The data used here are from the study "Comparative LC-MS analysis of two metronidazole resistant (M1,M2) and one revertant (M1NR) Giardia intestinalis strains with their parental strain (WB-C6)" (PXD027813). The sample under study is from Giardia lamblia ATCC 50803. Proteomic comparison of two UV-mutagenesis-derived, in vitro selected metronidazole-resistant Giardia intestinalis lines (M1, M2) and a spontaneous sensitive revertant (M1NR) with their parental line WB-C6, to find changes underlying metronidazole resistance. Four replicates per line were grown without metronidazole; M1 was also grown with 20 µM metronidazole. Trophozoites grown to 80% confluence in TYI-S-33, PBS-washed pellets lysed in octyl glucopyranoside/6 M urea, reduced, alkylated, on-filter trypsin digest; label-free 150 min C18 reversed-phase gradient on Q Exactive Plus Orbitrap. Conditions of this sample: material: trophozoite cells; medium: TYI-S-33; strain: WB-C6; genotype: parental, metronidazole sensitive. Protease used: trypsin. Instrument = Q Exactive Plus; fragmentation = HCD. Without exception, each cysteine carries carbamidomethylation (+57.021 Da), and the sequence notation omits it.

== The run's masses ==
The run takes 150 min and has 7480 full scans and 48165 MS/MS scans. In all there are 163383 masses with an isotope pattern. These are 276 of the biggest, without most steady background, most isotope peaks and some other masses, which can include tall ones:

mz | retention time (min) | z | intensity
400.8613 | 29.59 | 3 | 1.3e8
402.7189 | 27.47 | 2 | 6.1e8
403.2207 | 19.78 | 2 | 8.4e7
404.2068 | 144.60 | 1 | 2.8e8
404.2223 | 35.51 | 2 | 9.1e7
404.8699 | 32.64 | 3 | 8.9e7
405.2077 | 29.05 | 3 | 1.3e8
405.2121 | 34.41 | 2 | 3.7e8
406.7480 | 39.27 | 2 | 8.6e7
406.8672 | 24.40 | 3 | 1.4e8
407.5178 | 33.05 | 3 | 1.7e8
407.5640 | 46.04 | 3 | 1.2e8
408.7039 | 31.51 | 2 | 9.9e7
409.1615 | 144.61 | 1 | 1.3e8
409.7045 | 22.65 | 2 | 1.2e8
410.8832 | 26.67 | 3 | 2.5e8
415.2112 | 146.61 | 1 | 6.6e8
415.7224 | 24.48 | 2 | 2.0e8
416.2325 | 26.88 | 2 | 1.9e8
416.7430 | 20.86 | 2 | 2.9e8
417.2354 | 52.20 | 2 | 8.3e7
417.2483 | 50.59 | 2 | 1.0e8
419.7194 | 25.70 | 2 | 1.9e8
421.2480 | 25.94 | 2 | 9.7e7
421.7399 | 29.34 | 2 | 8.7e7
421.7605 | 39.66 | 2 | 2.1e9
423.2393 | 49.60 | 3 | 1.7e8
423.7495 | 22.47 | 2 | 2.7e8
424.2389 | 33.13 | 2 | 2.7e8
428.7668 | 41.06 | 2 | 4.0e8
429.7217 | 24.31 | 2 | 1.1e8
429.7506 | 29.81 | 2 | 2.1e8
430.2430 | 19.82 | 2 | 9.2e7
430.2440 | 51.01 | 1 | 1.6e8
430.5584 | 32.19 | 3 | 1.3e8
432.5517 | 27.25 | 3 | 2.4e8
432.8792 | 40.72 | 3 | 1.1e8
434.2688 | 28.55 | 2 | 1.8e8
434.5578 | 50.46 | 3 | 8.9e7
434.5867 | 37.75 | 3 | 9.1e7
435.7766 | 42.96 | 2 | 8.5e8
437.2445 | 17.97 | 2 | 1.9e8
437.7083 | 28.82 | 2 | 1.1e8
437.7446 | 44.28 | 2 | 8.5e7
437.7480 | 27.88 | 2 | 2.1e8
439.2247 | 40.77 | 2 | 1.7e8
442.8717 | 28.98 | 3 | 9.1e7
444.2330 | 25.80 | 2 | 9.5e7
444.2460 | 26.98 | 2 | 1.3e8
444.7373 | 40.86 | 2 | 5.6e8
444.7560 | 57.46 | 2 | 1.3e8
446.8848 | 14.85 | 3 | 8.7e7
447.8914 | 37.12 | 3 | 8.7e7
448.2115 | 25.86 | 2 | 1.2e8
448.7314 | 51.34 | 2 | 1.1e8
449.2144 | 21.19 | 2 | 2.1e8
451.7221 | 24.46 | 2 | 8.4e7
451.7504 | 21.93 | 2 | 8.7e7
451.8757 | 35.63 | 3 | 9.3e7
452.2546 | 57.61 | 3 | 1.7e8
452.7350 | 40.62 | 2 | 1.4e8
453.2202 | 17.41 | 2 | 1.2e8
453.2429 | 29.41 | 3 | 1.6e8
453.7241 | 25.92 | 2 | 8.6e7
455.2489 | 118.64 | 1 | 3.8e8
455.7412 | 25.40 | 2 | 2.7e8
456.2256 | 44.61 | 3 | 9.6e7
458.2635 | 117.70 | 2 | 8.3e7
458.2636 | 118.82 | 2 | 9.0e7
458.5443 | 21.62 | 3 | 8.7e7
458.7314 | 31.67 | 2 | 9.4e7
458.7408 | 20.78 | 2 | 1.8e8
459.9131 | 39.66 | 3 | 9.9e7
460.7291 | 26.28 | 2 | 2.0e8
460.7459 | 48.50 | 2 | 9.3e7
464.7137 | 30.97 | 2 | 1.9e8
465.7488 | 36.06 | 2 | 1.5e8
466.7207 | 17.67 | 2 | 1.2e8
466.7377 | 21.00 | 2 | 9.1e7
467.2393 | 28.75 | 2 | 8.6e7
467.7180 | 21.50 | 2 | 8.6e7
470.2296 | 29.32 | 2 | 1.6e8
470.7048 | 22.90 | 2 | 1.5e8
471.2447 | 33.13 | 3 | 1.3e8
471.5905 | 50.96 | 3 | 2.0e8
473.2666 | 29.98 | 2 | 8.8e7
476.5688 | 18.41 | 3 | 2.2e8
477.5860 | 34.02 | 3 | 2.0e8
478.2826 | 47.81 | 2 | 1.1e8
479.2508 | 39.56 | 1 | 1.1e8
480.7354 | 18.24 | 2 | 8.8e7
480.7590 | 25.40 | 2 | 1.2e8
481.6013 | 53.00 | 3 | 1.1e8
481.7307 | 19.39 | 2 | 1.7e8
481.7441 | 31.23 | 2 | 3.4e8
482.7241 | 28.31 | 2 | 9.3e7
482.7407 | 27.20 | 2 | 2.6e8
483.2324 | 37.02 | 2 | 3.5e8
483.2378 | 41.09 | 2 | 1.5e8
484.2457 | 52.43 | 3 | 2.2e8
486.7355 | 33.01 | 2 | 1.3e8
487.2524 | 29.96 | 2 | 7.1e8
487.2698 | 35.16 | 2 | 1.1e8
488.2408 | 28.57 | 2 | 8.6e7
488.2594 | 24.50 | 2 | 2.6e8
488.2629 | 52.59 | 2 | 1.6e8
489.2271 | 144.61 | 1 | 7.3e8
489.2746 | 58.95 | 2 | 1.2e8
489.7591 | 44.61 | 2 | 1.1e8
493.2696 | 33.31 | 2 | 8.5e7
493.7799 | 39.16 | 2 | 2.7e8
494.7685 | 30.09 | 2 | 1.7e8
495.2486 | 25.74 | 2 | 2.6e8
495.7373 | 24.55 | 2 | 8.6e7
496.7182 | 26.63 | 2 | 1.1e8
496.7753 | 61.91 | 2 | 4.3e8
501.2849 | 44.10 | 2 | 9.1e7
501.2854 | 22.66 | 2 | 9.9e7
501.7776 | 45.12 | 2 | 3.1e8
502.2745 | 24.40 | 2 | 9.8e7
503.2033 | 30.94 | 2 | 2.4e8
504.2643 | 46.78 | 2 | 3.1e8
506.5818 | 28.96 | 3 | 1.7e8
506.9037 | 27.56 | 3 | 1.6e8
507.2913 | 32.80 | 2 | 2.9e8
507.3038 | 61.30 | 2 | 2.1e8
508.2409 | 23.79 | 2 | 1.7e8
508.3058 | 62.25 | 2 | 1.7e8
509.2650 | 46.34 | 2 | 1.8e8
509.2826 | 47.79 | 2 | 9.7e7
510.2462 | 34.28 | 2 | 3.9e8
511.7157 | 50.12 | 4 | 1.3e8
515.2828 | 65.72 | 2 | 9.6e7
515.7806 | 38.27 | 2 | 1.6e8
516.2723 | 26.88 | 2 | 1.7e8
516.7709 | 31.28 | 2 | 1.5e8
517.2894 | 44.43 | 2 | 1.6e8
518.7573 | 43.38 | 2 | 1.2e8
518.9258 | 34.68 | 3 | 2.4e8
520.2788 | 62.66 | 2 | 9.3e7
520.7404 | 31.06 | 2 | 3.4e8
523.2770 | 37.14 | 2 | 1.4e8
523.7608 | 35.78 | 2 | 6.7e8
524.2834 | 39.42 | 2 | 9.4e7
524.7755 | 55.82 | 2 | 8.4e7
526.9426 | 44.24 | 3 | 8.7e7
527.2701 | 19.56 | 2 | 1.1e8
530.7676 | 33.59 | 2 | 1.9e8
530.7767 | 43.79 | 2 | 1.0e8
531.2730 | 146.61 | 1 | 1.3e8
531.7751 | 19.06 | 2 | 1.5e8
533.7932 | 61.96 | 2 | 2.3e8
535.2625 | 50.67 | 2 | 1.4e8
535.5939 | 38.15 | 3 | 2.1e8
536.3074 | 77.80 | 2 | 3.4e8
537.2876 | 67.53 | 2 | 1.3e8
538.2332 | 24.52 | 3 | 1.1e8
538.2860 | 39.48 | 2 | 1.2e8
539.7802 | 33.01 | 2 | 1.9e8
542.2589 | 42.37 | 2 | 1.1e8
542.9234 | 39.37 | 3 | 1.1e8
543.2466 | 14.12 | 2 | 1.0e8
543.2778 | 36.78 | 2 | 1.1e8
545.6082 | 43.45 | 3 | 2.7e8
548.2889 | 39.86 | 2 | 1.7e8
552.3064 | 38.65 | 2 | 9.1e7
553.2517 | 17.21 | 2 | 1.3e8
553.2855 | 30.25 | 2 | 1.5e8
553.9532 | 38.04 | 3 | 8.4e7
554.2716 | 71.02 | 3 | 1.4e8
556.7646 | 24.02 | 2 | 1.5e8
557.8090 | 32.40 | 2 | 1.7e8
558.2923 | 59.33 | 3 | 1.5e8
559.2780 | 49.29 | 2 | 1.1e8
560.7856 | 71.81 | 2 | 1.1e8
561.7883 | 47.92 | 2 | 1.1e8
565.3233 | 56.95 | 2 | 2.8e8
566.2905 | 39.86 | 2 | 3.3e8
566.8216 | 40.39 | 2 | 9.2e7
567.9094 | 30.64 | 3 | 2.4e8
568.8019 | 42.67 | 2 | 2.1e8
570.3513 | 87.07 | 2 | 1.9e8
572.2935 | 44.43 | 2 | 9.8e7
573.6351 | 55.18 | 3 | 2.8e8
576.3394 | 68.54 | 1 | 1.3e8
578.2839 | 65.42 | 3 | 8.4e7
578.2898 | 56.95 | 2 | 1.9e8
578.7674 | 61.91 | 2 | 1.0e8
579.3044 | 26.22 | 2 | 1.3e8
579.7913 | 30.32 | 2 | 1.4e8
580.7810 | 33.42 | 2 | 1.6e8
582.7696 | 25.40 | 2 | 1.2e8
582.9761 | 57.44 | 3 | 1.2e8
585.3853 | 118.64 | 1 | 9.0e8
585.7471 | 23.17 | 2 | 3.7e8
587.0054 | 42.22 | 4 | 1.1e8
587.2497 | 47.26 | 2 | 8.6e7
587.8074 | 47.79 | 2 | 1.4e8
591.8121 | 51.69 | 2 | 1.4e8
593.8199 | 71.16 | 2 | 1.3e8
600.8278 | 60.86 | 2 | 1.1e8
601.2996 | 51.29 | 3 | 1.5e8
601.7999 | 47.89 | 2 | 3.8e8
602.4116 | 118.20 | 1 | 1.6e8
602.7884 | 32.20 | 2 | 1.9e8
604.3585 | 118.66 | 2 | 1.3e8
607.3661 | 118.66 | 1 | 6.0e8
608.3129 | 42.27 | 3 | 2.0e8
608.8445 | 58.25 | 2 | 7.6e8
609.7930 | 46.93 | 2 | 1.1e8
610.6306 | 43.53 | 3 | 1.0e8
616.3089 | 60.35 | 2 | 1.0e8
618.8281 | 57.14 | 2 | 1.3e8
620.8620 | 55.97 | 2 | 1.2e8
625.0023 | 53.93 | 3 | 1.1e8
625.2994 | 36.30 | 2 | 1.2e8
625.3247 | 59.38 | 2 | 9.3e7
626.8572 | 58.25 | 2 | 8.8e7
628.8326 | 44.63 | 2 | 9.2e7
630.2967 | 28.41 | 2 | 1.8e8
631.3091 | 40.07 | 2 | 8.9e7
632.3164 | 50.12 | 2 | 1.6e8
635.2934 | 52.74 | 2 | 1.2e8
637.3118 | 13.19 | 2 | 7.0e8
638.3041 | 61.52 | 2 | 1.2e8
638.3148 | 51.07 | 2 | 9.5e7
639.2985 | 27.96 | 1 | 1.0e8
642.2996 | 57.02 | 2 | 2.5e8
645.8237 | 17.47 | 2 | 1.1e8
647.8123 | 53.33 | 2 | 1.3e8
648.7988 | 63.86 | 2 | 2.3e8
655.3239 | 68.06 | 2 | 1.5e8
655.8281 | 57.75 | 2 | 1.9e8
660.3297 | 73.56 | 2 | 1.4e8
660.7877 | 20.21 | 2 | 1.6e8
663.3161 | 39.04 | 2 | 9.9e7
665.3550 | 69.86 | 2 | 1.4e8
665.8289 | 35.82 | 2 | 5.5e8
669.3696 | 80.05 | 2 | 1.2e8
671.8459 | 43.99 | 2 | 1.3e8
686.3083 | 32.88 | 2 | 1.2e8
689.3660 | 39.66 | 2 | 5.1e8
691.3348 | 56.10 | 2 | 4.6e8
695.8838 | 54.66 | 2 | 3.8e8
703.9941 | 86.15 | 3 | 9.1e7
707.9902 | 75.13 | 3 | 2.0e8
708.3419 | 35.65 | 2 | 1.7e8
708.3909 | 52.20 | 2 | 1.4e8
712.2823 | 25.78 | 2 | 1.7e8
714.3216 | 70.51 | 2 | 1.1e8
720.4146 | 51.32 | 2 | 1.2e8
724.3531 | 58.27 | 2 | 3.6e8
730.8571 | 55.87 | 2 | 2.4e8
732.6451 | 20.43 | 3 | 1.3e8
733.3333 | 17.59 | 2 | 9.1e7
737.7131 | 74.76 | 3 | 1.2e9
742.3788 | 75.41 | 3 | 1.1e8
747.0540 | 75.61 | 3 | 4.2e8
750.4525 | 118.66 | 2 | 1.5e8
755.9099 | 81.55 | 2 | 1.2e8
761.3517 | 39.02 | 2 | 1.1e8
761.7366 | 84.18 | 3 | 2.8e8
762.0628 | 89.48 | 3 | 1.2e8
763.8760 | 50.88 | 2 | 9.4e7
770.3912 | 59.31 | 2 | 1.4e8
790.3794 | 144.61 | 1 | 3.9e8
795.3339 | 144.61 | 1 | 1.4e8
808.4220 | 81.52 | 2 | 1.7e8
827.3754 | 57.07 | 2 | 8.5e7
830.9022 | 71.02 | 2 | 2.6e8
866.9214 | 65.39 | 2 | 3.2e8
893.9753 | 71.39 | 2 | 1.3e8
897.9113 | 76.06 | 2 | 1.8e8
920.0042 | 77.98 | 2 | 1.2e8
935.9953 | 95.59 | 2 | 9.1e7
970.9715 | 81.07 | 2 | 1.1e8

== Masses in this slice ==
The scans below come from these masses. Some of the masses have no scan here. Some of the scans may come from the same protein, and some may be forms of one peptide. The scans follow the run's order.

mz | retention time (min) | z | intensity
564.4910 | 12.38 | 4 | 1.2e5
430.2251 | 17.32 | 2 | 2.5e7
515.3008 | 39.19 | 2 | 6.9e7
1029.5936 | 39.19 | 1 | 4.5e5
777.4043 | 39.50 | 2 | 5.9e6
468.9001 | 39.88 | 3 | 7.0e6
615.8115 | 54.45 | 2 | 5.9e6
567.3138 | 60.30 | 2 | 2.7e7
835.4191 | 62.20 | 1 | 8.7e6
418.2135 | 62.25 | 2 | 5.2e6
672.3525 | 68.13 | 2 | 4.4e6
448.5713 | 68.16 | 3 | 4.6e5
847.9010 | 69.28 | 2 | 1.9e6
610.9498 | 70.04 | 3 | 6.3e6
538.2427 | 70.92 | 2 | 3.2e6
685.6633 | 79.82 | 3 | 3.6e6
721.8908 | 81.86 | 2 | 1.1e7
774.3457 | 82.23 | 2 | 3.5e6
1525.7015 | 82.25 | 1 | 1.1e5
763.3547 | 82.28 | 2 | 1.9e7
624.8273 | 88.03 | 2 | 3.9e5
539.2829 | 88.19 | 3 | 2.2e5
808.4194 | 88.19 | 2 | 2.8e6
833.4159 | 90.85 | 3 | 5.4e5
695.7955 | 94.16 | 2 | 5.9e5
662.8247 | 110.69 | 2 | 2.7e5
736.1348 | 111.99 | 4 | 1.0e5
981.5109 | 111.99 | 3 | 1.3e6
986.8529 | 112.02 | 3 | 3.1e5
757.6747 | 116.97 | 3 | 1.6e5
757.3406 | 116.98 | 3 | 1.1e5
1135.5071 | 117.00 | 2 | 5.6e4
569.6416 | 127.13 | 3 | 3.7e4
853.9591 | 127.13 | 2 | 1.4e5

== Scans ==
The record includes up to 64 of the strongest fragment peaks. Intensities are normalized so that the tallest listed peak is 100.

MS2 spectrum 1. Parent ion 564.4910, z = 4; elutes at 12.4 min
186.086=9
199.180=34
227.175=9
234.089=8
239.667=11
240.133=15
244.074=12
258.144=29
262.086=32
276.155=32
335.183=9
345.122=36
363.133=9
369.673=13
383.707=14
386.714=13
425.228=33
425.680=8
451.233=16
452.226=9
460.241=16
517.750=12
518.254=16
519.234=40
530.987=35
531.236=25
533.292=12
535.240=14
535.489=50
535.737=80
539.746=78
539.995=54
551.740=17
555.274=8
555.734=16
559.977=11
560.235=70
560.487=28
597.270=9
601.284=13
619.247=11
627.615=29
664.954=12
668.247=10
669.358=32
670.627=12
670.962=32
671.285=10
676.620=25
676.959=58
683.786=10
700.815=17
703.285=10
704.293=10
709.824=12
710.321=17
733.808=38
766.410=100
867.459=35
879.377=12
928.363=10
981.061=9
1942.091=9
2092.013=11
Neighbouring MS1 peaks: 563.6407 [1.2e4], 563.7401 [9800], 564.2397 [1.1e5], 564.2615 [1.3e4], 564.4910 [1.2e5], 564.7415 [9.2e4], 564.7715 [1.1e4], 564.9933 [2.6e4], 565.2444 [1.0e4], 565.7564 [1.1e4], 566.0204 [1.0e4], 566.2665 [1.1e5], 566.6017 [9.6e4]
Best match: none found

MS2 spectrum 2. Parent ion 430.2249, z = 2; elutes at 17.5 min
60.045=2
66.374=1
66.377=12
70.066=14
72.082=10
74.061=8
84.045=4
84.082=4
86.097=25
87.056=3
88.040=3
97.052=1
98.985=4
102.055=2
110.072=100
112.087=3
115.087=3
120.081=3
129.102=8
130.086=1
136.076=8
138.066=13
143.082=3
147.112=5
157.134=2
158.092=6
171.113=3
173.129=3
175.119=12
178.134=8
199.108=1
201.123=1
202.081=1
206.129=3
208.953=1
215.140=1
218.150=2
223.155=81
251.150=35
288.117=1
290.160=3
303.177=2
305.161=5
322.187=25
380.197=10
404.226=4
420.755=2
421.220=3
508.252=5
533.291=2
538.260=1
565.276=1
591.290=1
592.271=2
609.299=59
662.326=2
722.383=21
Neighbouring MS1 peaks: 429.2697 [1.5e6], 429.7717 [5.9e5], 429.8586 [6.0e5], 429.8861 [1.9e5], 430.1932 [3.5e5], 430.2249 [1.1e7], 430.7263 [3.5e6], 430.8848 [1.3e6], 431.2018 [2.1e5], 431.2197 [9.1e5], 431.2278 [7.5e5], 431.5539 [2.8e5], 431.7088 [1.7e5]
Best match: HITGEFR (prob. 98%)
Interpreted peaks:
175.119 y1
322.187 y2
508.252 y4
609.299 y5
722.383 y6
251.150 b2
538.260 b5
158.092 y1-NH3
305.161 y2-NH3
591.290 y5-H2O
592.271 y5-NH3
223.155 a2
421.220 parent-H2O 2+
215.140 internal IT
288.117 internal TGE
74.061 imm(T)
84.045 imm(E-H2O)
86.097 imm(L/I)
102.055 imm(E)
110.072 imm(H)
112.087 imm(R-NH3)
120.081 imm(F)

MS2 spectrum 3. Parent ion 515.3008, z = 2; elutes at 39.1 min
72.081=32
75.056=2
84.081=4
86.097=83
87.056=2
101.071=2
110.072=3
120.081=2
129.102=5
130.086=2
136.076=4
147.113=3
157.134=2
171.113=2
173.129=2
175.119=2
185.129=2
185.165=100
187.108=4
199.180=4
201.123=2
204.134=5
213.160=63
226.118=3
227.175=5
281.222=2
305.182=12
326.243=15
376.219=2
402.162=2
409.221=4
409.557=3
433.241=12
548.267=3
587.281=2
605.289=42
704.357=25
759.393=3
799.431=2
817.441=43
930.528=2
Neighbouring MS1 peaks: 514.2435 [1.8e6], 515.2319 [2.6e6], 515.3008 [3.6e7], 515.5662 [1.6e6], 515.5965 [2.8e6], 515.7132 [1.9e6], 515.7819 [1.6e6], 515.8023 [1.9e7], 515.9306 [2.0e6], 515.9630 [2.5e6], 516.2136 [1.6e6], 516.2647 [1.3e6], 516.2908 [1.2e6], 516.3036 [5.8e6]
Best match: VILVGDGATGK (prob. 99%)
Interpreted peaks:
147.113 y1
204.134 y2
305.182 y3
376.219 y4
433.241 y5
548.267 y6
605.289 y7
704.357 y8
817.441 y9
409.221 y9 2+
930.528 y10
213.160 b2
326.243 b3
129.102 y1-H2O
130.086 y1-NH3
187.108 y2-NH3
587.281 y7-H2O
799.431 y9-H2O
185.165 a2
199.180 internal IL-CO
227.175 internal IL
72.081 imm(V)
84.081 imm(K-NH3)
86.097 imm(L/I)

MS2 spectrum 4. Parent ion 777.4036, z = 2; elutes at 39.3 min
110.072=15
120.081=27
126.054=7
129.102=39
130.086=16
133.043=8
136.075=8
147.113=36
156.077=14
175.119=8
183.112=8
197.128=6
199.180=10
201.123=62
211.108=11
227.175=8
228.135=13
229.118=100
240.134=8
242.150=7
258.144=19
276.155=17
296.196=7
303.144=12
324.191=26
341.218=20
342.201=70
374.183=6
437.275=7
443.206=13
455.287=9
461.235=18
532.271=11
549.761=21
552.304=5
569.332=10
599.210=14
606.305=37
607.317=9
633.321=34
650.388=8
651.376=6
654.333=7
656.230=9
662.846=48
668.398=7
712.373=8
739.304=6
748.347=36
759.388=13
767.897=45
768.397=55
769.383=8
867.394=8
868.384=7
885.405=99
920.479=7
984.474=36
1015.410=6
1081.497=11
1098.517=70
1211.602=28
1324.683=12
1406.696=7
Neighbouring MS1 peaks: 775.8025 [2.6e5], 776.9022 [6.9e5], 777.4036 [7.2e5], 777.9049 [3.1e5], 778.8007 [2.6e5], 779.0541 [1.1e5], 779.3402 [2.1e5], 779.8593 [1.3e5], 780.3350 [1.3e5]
Best match: EVLLNVHDTAGQEK selected as M+1 (prob. 99%)
Interpreted peaks:
147.113 y1
276.155 y2
461.235 y4
532.271 y5
633.321 y6
748.347 y7
885.405 y8
443.206 y8 2+
984.474 y9
1098.517 y10
549.761 y10 2+
1211.602 y11
606.305 y11 2+
1324.683 y12
662.846 y12 2+
712.373 y13 2+
229.118 b2
342.201 b3
455.287 b4
569.332 b5
668.398 b6
920.479 b8
1406.696 b13
129.102 y1-H2O
130.086 y1-NH3
258.144 y2-H2O
867.394 y8-H2O
868.384 y8-NH3
1081.497 y10-NH3
654.333 y12-NH3 2+
211.108 b2-H2O
324.191 b3-H2O
437.275 b4-H2O
552.304 b5-NH3
650.388 b6-H2O
651.376 b6-NH3
201.123 a2
767.897 parent-H2O 2+
199.180 internal LL-CO
227.175 internal LL
228.135 internal LN
341.218 internal LLN
110.072 imm(H)
768.397 parent-H2O 2+ isotope

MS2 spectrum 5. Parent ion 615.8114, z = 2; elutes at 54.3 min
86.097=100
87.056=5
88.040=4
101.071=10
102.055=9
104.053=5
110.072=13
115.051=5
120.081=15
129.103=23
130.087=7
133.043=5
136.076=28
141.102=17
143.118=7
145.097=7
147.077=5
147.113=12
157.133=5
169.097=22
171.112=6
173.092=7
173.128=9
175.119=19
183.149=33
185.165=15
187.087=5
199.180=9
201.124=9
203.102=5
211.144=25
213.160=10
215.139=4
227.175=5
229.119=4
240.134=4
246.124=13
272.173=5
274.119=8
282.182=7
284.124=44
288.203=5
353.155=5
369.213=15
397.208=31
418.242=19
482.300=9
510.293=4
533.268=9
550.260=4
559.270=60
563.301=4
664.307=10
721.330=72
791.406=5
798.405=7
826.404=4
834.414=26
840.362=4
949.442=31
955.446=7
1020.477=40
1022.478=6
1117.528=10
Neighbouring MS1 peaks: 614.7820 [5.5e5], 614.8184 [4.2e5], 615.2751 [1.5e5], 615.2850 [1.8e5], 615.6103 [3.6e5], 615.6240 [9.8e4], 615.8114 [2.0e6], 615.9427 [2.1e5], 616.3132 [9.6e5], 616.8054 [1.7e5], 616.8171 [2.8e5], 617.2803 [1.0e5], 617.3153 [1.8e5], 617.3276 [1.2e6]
Best match: LPADIGMDAATR (prob. 99%)
Interpreted peaks:
175.119 y1
418.242 y4
533.268 y5
664.307 y6
721.330 y7
834.414 y8
949.442 y9
1020.477 y10
1117.528 y11
559.270 y11 2+
211.144 b2
282.182 b3
397.208 b4
510.293 b5
550.260 y11-H2O 2+
183.149 a2
369.213 a4
482.300 a5
141.102 internal PA-CO
143.118 internal IG-CO
145.097 internal AT-CO
169.097 internal PA
171.112 internal IG
173.092 internal AT
201.124 internal DI-CO
229.119 internal DI
284.124 internal PAD
86.097 imm(L/I)
88.040 imm(D)
104.053 imm(M)

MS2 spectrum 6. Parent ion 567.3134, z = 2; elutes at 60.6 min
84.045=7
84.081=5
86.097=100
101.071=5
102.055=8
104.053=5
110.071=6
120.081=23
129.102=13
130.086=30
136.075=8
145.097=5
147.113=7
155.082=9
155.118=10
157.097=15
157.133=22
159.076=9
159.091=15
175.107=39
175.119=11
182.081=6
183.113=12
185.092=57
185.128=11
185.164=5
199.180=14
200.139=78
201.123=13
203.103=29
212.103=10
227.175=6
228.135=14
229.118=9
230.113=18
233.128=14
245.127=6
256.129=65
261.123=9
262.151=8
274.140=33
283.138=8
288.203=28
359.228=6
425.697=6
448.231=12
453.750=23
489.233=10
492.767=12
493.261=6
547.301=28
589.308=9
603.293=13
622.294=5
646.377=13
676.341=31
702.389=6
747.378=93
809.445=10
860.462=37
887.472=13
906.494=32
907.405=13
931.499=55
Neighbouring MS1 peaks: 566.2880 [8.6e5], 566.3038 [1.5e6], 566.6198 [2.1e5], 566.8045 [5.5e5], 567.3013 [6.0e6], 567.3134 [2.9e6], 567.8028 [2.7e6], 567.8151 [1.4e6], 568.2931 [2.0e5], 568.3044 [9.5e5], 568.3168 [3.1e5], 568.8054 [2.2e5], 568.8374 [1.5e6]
Best match: NIPYVEISAK (prob. 99%)
Interpreted peaks:
147.113 y1
646.377 y6
809.445 y7
906.494 y8
453.750 y8 2+
228.135 b2
129.102 y1-H2O
130.086 y1-NH3
201.123 y2-NH3
200.139 a2
489.233 internal PYVE
84.045 imm(E-H2O)
84.081 imm(K-NH3)
86.097 imm(L/I)
102.055 imm(E)
136.075 imm(Y)

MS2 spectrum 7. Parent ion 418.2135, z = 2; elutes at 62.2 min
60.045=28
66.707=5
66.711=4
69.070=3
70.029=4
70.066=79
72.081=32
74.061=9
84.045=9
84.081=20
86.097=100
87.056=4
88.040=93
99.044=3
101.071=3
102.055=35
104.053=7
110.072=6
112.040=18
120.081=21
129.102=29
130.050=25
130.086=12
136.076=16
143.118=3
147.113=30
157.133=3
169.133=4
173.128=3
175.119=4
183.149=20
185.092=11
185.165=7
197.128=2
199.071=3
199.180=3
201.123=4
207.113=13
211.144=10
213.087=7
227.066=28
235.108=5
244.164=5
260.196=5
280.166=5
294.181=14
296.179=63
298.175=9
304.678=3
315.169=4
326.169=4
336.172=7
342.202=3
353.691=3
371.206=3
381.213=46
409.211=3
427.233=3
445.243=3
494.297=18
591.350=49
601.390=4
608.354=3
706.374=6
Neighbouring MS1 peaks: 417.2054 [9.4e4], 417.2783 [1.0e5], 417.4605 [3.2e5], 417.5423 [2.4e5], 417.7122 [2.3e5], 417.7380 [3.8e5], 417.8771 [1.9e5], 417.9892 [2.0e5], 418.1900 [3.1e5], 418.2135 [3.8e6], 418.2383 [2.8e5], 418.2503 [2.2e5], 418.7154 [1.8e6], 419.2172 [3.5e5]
Best match: (+42.01)-SDPISFK (prob. 99%)
Interpreted peaks:
147.113 y1
294.181 y2
381.213 y3
494.297 y4
591.350 y5
296.179 y5 2+
706.374 y6
353.691 y6 2+
130.050 b1
129.102 y1-H2O
130.086 y1-NH3
227.066 b2-H2O
102.055 a1
409.211 parent-H2O 2+
173.128 internal IS-CO
183.149 internal PI-CO
185.092 internal DP-CO
201.123 internal IS
207.113 internal SF-CO
211.144 internal PI
213.087 internal DP
235.108 internal SF
280.166 internal PIS-H2O
298.175 internal PIS
326.169 internal DPI
445.243 internal PISF
60.045 imm(S)
70.066 imm(P)
84.081 imm(K-NH3)
86.097 imm(L/I)
88.040 imm(D)
120.081 imm(F)

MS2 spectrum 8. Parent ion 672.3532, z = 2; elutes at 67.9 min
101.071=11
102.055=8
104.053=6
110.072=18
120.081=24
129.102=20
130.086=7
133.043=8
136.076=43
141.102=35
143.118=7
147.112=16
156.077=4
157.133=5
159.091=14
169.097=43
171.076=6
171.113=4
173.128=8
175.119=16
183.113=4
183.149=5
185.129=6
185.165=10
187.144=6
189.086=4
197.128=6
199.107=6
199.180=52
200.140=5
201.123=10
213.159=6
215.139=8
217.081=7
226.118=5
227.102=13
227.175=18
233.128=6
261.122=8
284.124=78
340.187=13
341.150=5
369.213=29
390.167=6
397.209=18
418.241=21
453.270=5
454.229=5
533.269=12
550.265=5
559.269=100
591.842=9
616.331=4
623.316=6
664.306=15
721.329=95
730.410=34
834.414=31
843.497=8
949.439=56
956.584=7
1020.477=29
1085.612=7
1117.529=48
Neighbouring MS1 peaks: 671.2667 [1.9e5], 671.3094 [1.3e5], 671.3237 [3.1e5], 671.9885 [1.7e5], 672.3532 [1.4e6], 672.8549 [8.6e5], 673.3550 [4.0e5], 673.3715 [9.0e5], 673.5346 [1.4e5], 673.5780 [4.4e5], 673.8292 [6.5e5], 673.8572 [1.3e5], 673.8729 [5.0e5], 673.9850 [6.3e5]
Compared with scan 5, the neutral mass is about 113.08 Da heavier. Shared peaks include that scan's y5, y6, y7, y8, y9, y10, y11 and y11 2+.
Best match: LLPADIGMDAATR (prob. 99%)
Interpreted peaks:
175.119 y1
418.241 y4
533.269 y5
664.306 y6
721.329 y7
834.414 y8
949.439 y9
1020.477 y10
1117.529 y11
559.269 y11 2+
227.175 b2
550.265 y11-H2O 2+
199.180 a2
141.102 internal PA-CO
143.118 internal IG-CO
169.097 internal PA
171.113 internal IG
284.124 internal PAD
397.209 internal LPAD
454.229 internal PADIG
104.053 imm(M)

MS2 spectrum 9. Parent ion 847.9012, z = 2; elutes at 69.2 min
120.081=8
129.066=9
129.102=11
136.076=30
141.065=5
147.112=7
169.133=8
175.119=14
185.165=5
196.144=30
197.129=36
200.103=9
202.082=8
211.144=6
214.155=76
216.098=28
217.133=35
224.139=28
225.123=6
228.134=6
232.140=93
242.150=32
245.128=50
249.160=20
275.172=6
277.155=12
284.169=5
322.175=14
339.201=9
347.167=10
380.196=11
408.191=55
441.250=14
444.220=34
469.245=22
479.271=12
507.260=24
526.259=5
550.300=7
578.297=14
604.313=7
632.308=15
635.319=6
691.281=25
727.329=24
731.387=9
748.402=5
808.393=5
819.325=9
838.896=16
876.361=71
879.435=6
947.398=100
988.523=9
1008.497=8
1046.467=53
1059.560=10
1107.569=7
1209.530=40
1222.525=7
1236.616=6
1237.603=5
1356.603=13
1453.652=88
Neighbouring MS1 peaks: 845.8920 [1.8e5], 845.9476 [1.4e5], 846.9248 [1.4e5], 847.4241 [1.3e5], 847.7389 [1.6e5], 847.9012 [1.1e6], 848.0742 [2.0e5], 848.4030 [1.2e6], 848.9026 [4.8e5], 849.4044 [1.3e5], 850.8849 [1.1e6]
Best match: QLPFYVAGQSCPN(+0.98)GR (prob. 99%)
Interpreted peaks:
175.119 y1
232.140 y2
347.167 y3
444.220 y4
691.281 y6
876.361 y8
947.398 y9
1046.467 y10
1209.530 y11
1356.603 y12
1453.652 y13
727.329 y13 2+
242.150 b2
339.201 b3
748.402 b6
224.139 b2-H2O
225.123 b2-NH3
322.175 b3-NH3
469.245 b4-NH3
632.308 b5-NH3
214.155 a2
838.896 parent-H2O 2+
129.066 internal AG
211.144 internal LP
216.098 internal QS
217.133 internal PF-CO
228.134 internal VAG
245.128 internal PF
408.191 internal PFY
507.260 internal PFYV
578.297 internal PFYVA
635.319 internal PFYVAG
120.081 imm(F)
136.076 imm(Y)

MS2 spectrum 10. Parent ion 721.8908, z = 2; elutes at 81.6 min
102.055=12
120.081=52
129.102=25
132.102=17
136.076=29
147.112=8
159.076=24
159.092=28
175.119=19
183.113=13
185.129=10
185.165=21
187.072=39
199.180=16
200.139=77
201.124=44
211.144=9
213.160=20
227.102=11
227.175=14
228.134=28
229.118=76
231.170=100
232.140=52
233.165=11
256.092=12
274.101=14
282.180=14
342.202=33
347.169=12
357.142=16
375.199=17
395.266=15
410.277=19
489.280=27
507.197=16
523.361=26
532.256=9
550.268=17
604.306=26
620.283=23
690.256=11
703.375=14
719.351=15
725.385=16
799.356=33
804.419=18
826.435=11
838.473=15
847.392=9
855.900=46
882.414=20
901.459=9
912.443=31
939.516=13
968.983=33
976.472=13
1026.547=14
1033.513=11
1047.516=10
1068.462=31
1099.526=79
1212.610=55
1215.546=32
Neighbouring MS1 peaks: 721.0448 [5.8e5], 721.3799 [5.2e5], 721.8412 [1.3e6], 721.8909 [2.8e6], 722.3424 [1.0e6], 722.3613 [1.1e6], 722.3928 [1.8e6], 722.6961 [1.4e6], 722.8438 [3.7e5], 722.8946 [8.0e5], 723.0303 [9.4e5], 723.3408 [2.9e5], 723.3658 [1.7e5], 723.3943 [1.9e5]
Best match: DASTGEEKPLAIVL (prob. 85%)
Interpreted peaks:
132.102 y1
231.170 y2
187.072 b2
274.101 b3
690.256 b7
1099.526 b11
550.268 b11 2+
1212.610 b12
213.160 y2-H2O
256.092 b3-H2O
357.142 b4-H2O
159.076 a2
282.180 internal PLA
395.266 internal PLAI
410.277 internal KPLA
102.055 imm(E)

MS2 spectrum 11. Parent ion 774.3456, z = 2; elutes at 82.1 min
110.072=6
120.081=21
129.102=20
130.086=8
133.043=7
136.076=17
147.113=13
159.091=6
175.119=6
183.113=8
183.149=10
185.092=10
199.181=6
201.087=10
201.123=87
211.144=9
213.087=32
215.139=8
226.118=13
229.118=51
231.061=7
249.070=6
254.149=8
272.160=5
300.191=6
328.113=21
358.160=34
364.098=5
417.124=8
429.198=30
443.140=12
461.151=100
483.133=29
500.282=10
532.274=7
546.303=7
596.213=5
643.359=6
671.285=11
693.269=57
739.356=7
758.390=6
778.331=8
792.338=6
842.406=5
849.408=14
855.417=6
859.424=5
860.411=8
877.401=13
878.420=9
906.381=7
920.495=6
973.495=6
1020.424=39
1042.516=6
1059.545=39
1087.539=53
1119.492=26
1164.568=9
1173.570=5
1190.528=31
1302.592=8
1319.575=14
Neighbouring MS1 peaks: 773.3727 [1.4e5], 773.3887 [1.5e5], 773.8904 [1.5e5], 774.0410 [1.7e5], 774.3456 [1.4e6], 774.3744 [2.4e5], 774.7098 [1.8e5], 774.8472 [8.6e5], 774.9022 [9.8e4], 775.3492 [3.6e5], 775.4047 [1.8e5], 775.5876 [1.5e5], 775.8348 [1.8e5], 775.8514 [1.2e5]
Best match: unidentified

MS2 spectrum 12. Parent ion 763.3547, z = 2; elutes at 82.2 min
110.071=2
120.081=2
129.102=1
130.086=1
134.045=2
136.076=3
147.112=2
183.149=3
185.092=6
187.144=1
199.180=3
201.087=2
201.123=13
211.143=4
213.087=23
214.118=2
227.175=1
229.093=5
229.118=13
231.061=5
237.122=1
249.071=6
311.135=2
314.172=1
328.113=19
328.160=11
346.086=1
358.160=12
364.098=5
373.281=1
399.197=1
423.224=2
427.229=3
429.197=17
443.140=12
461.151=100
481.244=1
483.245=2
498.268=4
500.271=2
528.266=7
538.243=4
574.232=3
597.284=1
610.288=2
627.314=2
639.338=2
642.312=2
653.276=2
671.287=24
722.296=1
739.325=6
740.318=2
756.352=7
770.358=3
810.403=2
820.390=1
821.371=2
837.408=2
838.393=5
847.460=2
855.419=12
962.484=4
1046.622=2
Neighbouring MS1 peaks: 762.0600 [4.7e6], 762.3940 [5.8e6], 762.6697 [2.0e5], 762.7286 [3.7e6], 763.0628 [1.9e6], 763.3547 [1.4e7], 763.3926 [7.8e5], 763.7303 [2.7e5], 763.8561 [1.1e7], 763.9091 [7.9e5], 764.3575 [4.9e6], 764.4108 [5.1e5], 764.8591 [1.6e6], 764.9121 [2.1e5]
Best match: DLEAVNNVPLPDDD (prob. 99%)
Interpreted peaks:
134.045 y1
249.071 y2
364.098 y3
461.151 y4
574.232 y5
671.287 y6
770.358 y7
229.118 b2
358.160 b3
429.197 b4
528.266 b5
642.312 b6
756.352 b7
855.419 b8
231.061 y2-H2O
346.086 y3-H2O
443.140 y4-H2O
653.276 y6-H2O
739.325 b7-NH3
837.408 b8-H2O
838.393 b8-NH3
201.123 a2
500.271 a5
183.149 internal PL-CO
185.092 internal PD-CO
201.087 internal EA
211.143 internal PL
213.087 internal PD
214.118 internal VN
229.093 internal NN
314.172 internal LEA
328.113 internal PDD
328.160 internal VNN
399.197 internal AVNN
423.224 internal PLPD
427.229 internal VNNV

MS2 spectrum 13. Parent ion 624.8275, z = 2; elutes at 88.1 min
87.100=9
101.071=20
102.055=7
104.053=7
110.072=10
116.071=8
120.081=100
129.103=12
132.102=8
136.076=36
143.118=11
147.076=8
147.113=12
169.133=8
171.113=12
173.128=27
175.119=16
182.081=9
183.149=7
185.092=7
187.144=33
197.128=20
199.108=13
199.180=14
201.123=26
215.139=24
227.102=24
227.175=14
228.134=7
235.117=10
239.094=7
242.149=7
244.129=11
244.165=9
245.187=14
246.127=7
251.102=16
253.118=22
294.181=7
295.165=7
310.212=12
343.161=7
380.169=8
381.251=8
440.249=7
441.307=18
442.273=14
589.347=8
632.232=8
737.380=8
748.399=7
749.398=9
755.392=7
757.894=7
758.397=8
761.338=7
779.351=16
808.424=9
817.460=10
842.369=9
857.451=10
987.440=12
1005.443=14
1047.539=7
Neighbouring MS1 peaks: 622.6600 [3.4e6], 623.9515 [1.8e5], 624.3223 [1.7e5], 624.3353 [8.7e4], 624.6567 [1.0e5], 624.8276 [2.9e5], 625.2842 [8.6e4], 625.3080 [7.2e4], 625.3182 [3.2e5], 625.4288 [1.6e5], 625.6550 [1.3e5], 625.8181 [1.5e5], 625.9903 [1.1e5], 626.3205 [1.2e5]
Best match: TLLNDPTIQFS (prob. 70%)
Interpreted peaks:
253.118 y2
215.139 b2
442.273 b4
755.392 b7
197.128 b2-H2O
310.212 b3-H2O
737.380 b7-H2O
187.144 a2
343.161 internal LND
440.249 internal PTIQ
101.071 imm(Q)
120.081 imm(F)

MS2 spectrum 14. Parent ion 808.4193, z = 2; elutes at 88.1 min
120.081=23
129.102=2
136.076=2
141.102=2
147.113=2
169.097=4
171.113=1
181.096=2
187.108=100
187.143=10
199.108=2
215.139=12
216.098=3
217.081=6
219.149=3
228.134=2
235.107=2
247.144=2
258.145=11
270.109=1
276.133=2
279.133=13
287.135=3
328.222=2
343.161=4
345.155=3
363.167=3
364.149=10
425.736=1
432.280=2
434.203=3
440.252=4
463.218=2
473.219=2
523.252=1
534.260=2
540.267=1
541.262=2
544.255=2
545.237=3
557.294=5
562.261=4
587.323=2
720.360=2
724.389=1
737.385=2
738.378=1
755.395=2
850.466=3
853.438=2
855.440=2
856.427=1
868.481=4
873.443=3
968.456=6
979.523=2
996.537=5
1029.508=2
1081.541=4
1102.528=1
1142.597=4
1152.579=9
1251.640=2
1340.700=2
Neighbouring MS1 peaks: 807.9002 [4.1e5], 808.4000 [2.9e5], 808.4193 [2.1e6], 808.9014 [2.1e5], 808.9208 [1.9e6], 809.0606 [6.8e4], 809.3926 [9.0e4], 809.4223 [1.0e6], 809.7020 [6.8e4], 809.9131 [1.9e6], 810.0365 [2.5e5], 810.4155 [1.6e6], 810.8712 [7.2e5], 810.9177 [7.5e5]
Best match: TLLNDPTIQFSQAPA (prob. 99%)
Interpreted peaks:
187.108 y2
258.145 y3
215.139 b2
328.222 b3
557.294 b5
755.395 b7
868.481 b8
996.537 b9
169.097 y2-H2O
540.267 b5-NH3
737.385 b7-H2O
850.466 b8-H2O
187.143 a2
171.113 internal PT-CO
181.096 internal PT-H2O
199.108 internal PT
216.098 internal SQ
228.134 internal LN
235.107 internal FS
276.133 internal QF
287.135 internal SQA
343.161 internal LND
345.155 internal QFS-H2O
363.167 internal QFS
434.203 internal FSQA
440.252 internal PTIQ
587.323 internal PTIQF
120.081 imm(F)

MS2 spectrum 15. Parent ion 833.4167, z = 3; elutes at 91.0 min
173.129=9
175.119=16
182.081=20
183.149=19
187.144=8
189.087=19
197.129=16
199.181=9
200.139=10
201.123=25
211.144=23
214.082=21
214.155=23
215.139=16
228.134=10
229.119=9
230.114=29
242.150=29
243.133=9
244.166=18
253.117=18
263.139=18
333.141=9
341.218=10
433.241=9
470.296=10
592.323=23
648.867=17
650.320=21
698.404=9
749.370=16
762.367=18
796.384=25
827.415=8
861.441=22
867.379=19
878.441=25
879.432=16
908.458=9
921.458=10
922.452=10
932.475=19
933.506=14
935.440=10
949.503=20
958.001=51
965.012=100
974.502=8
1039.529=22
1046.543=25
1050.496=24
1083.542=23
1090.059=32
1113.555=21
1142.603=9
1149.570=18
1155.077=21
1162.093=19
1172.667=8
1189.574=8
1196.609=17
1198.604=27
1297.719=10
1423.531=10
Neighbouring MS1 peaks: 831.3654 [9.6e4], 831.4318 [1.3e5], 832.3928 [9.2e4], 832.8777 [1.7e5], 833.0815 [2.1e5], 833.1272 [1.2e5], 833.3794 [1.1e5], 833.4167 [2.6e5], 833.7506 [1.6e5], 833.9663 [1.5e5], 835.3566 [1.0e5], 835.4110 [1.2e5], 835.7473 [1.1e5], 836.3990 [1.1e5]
Best match: unknown

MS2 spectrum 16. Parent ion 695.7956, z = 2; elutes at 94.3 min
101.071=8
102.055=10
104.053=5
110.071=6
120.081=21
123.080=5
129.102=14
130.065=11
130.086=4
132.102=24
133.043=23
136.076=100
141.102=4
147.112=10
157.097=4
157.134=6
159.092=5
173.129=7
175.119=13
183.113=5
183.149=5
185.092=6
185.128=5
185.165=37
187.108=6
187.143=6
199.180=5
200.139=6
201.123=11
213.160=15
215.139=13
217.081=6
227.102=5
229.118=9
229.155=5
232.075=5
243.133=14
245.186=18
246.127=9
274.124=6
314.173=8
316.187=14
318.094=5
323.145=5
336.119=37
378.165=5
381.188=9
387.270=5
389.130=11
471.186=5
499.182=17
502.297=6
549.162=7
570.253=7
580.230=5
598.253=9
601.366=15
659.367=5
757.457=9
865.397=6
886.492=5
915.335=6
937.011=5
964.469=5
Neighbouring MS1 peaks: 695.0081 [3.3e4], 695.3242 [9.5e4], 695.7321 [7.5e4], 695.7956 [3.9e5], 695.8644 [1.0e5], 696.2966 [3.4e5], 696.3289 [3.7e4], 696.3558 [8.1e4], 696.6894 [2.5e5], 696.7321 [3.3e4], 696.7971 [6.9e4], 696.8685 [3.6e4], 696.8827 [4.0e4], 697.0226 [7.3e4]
Best match: DGYYVDSDACLL (prob. 99%)
Interpreted peaks:
132.102 y1
245.186 y2
336.119 b3
499.182 b4
598.253 b5
915.335 b8
471.186 a4
570.253 a5
318.094 internal DSD
378.165 internal YVD
389.130 internal DSDA
133.043 imm(C(cam))
136.076 imm(Y)

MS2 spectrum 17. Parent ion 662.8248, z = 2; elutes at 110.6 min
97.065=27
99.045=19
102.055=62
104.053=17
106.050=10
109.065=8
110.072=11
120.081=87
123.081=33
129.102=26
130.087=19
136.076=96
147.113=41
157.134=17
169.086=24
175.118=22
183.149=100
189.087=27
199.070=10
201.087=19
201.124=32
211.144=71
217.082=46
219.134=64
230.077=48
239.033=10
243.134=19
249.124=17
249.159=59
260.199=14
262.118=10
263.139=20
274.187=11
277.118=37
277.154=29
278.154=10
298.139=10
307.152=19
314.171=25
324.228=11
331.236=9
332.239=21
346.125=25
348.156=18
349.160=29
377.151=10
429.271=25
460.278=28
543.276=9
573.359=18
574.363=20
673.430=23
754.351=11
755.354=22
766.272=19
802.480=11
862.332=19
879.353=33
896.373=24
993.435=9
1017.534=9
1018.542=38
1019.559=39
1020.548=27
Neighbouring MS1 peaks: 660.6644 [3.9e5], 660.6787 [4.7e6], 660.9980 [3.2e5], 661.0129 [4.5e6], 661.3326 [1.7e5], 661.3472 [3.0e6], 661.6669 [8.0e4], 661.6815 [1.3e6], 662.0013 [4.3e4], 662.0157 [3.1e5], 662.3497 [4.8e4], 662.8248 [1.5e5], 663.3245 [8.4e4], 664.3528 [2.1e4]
Best match: DNFNYELPILS (prob. 99%)
Interpreted peaks:
106.050 y1
219.134 y2
429.271 y4
230.077 b2
377.151 b3
896.373 b7
993.435 b8
201.124 y2-H2O
766.272 b6-NH3
879.353 b7-NH3
324.228 internal LPI
102.055 imm(E)
120.081 imm(F)
136.076 imm(Y)

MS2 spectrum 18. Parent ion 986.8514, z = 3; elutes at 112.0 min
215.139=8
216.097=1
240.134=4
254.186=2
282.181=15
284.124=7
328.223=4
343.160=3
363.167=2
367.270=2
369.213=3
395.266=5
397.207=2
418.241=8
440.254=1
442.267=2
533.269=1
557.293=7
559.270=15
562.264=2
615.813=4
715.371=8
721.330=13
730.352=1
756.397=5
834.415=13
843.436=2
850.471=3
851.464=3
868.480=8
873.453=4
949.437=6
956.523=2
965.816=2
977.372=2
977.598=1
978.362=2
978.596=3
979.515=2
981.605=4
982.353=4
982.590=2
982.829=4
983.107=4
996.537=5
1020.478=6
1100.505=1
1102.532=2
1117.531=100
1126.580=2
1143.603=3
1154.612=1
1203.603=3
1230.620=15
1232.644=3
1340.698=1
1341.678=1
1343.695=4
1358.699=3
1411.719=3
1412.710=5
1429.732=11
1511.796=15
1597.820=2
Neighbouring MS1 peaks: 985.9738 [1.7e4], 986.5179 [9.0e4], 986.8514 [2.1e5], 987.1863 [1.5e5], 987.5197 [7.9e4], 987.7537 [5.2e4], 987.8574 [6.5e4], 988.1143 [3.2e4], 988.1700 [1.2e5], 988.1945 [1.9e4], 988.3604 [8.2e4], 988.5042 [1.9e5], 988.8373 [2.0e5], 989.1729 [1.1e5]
Best match: TLLNDPTIQFSQAP(+15.99)ALLPADIGMDAATR selected as M+2 (prob. 90%)
Interpreted peaks:
418.241 y4
533.269 y5
721.330 y7
834.415 y8
949.437 y9
1020.478 y10
1117.531 y11
559.270 y11 2+
615.813 y12 2+
1343.695 y13
215.139 b2
328.223 b3
442.267 b4
557.293 b5
868.480 b8
996.537 b9
1143.603 b10
1358.699 b12
1429.732 b13
1100.505 y11-NH3
850.471 b8-H2O
979.515 b9-NH3
1126.580 b10-NH3
1341.678 b12-NH3
1411.719 b13-H2O
1412.710 b13-NH3
216.097 internal SQ
282.181 internal LPA
284.124 internal PAD
343.160 internal LND
363.167 internal QFS
369.213 internal AP(+15.99)AL
395.266 internal ALLP
397.207 internal LPAD
440.254 internal PTIQ

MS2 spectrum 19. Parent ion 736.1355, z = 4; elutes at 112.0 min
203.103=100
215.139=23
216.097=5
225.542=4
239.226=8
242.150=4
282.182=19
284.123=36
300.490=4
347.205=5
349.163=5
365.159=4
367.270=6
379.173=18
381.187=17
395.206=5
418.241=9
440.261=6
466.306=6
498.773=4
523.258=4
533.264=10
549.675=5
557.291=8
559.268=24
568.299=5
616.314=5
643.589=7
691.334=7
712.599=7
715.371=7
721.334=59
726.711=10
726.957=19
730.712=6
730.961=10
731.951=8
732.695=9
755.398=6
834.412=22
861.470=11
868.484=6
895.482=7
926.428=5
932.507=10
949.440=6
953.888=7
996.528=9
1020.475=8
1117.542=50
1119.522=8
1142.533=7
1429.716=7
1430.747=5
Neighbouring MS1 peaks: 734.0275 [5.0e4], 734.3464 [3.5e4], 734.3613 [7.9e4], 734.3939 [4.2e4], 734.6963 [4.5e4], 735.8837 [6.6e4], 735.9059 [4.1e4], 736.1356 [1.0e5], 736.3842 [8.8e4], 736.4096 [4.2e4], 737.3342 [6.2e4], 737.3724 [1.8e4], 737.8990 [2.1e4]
Best match: TLLNDPTIQFSQAPALLPADIGMDAATR selected as M+1 (prob. 99%)
Interpreted peaks:
347.205 y3
418.241 y4
533.264 y5
721.334 y7
834.412 y8
949.440 y9
1020.475 y10
1117.542 y11
559.268 y11 2+
215.139 b2
557.291 b5
755.398 b7
868.484 b8
996.528 b9
1429.716 b13
282.182 internal PAL
284.123 internal PAD

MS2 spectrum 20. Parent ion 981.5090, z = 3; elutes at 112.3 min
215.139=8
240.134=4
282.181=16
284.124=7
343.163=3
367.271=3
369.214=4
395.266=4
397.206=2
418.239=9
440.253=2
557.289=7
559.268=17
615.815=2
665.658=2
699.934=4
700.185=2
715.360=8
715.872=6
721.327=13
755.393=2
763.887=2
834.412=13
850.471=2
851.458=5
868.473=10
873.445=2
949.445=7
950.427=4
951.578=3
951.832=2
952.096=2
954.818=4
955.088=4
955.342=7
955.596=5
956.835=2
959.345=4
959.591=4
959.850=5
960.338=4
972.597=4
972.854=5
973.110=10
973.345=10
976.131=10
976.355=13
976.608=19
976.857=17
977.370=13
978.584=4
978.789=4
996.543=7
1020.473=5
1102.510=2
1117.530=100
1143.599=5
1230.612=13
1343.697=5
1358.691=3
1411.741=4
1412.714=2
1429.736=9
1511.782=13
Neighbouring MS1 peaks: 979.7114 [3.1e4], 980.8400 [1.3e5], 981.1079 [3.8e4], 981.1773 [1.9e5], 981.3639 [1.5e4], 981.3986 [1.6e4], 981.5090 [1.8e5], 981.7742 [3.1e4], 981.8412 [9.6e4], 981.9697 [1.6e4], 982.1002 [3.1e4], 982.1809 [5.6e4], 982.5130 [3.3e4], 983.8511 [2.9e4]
Best match: TLLNDPTIQFSQAPALLPADIGMDAATR selected as M+2 (prob. 99%)
Interpreted peaks:
418.239 y4
721.327 y7
834.412 y8
949.445 y9
1020.473 y10
1117.530 y11
559.268 y11 2+
615.815 y12 2+
1343.697 y13
1511.782 y15
215.139 b2
557.289 b5
755.393 b7
868.473 b8
996.543 b9
1143.599 b10
1358.691 b12
1429.736 b13
850.471 b8-H2O
851.458 b8-NH3
1412.714 b13-NH3
240.134 internal APA
282.181 internal PAL
284.124 internal PAD
343.163 internal LND
395.266 internal PALL
397.206 internal LPAD
440.253 internal PTIQ

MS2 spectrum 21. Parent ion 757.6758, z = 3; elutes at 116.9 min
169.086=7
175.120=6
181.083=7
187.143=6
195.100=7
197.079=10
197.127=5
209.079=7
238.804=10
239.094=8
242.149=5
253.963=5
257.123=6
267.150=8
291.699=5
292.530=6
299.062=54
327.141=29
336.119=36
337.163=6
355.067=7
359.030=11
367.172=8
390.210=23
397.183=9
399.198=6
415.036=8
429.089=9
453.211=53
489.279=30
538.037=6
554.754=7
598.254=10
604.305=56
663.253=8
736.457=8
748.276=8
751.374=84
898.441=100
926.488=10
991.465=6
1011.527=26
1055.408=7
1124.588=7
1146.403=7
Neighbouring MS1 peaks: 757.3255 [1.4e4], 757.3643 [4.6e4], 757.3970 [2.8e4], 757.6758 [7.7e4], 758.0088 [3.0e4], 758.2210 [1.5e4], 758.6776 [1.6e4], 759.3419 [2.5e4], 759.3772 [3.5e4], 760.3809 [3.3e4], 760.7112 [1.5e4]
Best match: DGYYVDSDACLLFFDVTNR selected as M+1 (prob. 99%)
Interpreted peaks:
175.120 y1
390.210 y3
489.279 y4
604.305 y5
751.374 y6
898.441 y7
1011.527 y8
336.119 b3
598.254 b5
1146.403 b10

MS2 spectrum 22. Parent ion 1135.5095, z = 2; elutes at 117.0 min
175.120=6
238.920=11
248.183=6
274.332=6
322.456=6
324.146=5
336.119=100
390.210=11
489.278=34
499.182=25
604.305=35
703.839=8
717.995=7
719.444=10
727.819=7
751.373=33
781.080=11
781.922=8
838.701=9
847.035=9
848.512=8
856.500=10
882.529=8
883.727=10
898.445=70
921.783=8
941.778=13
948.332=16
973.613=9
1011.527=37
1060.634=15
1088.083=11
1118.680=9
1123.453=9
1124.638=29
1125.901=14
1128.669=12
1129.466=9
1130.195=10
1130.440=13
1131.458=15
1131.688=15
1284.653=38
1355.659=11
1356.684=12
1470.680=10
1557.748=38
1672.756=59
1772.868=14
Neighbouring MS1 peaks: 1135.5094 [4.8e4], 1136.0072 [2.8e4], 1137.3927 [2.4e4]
Relative to scan 16, the neutral mass is about 879.43 Da heavier. The peaks in common include scan 16's b3 and b4. Moved by the same mass: that scan's y1 to 1011.527 (y8 here).
Best match: DGYYVDSDACLLFFDVTNR (prob. 99%)
Interpreted peaks:
175.120 y1
390.210 y3
489.278 y4
604.305 y5
751.373 y6
898.445 y7
1011.527 y8
1284.653 y10
1557.748 y13
1672.756 y14
336.119 b3
499.182 b4

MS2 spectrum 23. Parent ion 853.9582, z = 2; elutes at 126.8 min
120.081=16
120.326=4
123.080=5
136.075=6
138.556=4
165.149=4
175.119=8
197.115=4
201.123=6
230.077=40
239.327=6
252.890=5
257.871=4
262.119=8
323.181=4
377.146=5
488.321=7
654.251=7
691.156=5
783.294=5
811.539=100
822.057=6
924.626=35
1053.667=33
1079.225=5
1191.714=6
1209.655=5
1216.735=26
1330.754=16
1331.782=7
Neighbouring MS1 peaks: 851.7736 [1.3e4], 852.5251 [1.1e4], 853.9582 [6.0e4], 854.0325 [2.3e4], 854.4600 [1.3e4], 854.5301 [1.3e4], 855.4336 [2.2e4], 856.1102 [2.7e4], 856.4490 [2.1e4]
Against scan 17, this peptide measures about 382.27 Da heavier. Shared peaks include scan 17's b2 and b3. Moved by the same mass: that scan's y1 to 488.321 (y4 here), y4 to 811.539 (y7 here).
Best match: DNFNYELPILSILR (prob. 99%)
Interpreted peaks:
175.119 y1
488.321 y4
811.539 y7
924.626 y8
1053.667 y9
1216.735 y10
230.077 b2
377.146 b3
654.251 b5
783.294 b6
201.123 internal LS
262.119 internal NF
120.081 imm(F)
136.075 imm(Y)

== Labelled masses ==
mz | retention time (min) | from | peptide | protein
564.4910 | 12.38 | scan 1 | unlabelled | -
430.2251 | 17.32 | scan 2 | HITGEFR | GTP-binding nuclear protein Ran (P38543)
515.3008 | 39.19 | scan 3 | VILVGDGATGK | GTP-binding nuclear protein Ran (P38543)
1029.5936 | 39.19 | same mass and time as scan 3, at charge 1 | VILVGDGATGK | GTP-binding nuclear protein Ran (P38543)
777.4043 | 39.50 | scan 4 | EVLLNVHDTAGQEK selected as M+1 | GTP-binding nuclear protein Ran (P38543)
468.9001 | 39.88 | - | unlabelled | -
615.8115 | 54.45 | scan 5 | LPADIGMDAATR | GTP-binding nuclear protein Ran (P38543)
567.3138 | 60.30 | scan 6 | NIPYVEISAK | GTP-binding nuclear protein Ran (P38543)
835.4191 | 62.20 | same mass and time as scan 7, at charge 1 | (+42.01)-SDPISFK | GTP-binding nuclear protein Ran (P38543)
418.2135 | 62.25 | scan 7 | (+42.01)-SDPISFK | GTP-binding nuclear protein Ran (P38543)
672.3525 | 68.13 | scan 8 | LLPADIGMDAATR | GTP-binding nuclear protein Ran (P38543)
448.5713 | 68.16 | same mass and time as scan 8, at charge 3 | LLPADIGMDAATR | GTP-binding nuclear protein Ran (P38543)
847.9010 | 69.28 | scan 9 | QLPFYVAGQSCPN(+0.98)GR | GTP-binding nuclear protein Ran (P38543)
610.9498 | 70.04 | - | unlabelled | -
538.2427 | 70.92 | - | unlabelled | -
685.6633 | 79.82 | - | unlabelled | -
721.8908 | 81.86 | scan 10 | DASTGEEKPLAIVL | GTP-binding nuclear protein Ran (P38543)
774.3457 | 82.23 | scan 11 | unlabelled | -
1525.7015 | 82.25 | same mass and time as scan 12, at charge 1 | DLEAVNNVPLPDDD | GTP-binding nuclear protein Ran (P38543)
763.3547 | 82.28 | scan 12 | DLEAVNNVPLPDDD | GTP-binding nuclear protein Ran (P38543)
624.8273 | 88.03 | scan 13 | TLLNDPTIQFS (uncertain) | GTP-binding nuclear protein Ran (P38543), if the peptide is right
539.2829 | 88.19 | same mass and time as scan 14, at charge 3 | TLLNDPTIQFSQAPA | GTP-binding nuclear protein Ran (P38543)
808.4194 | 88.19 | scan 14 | TLLNDPTIQFSQAPA | GTP-binding nuclear protein Ran (P38543)
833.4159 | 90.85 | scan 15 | unlabelled | -
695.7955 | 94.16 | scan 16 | DGYYVDSDACLL | GTP-binding nuclear protein Ran (P38543)
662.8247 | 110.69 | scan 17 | DNFNYELPILS | GTP-binding nuclear protein Ran (P38543)
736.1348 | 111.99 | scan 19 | TLLNDPTIQFSQAPALLPADIGMDAATR selected as M+1 | GTP-binding nuclear protein Ran (P38543)
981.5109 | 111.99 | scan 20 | TLLNDPTIQFSQAPALLPADIGMDAATR selected as M+2 | GTP-binding nuclear protein Ran (P38543)
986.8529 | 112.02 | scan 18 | TLLNDPTIQFSQAP(+15.99)ALLPADIGMDAATR selected as M+2 | GTP-binding nuclear protein Ran (P38543)
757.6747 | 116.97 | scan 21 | DGYYVDSDACLLFFDVTNR selected as M+1 | GTP-binding nuclear protein Ran (P38543)
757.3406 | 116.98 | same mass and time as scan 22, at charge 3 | DGYYVDSDACLLFFDVTNR | GTP-binding nuclear protein Ran (P38543)
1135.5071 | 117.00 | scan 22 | DGYYVDSDACLLFFDVTNR | GTP-binding nuclear protein Ran (P38543)
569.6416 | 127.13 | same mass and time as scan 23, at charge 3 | DNFNYELPILSILR | GTP-binding nuclear protein Ran (P38543)
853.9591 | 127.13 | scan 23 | DNFNYELPILSILR | GTP-binding nuclear protein Ran (P38543)

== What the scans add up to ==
- Scans 2, 3, 4, 5, 6, 7, 8, 9, 10, 12, 14, 16, 17, 18, 19, 20, 21, 22 and 23: 16 peptides of GTP-binding nuclear protein Ran (P38543). These scans cover residues 2-19, 26-32, 45-73, 79-97, 119-132, 156-207 and 213-226 of its 226 residues. Scan 13 may belong here too.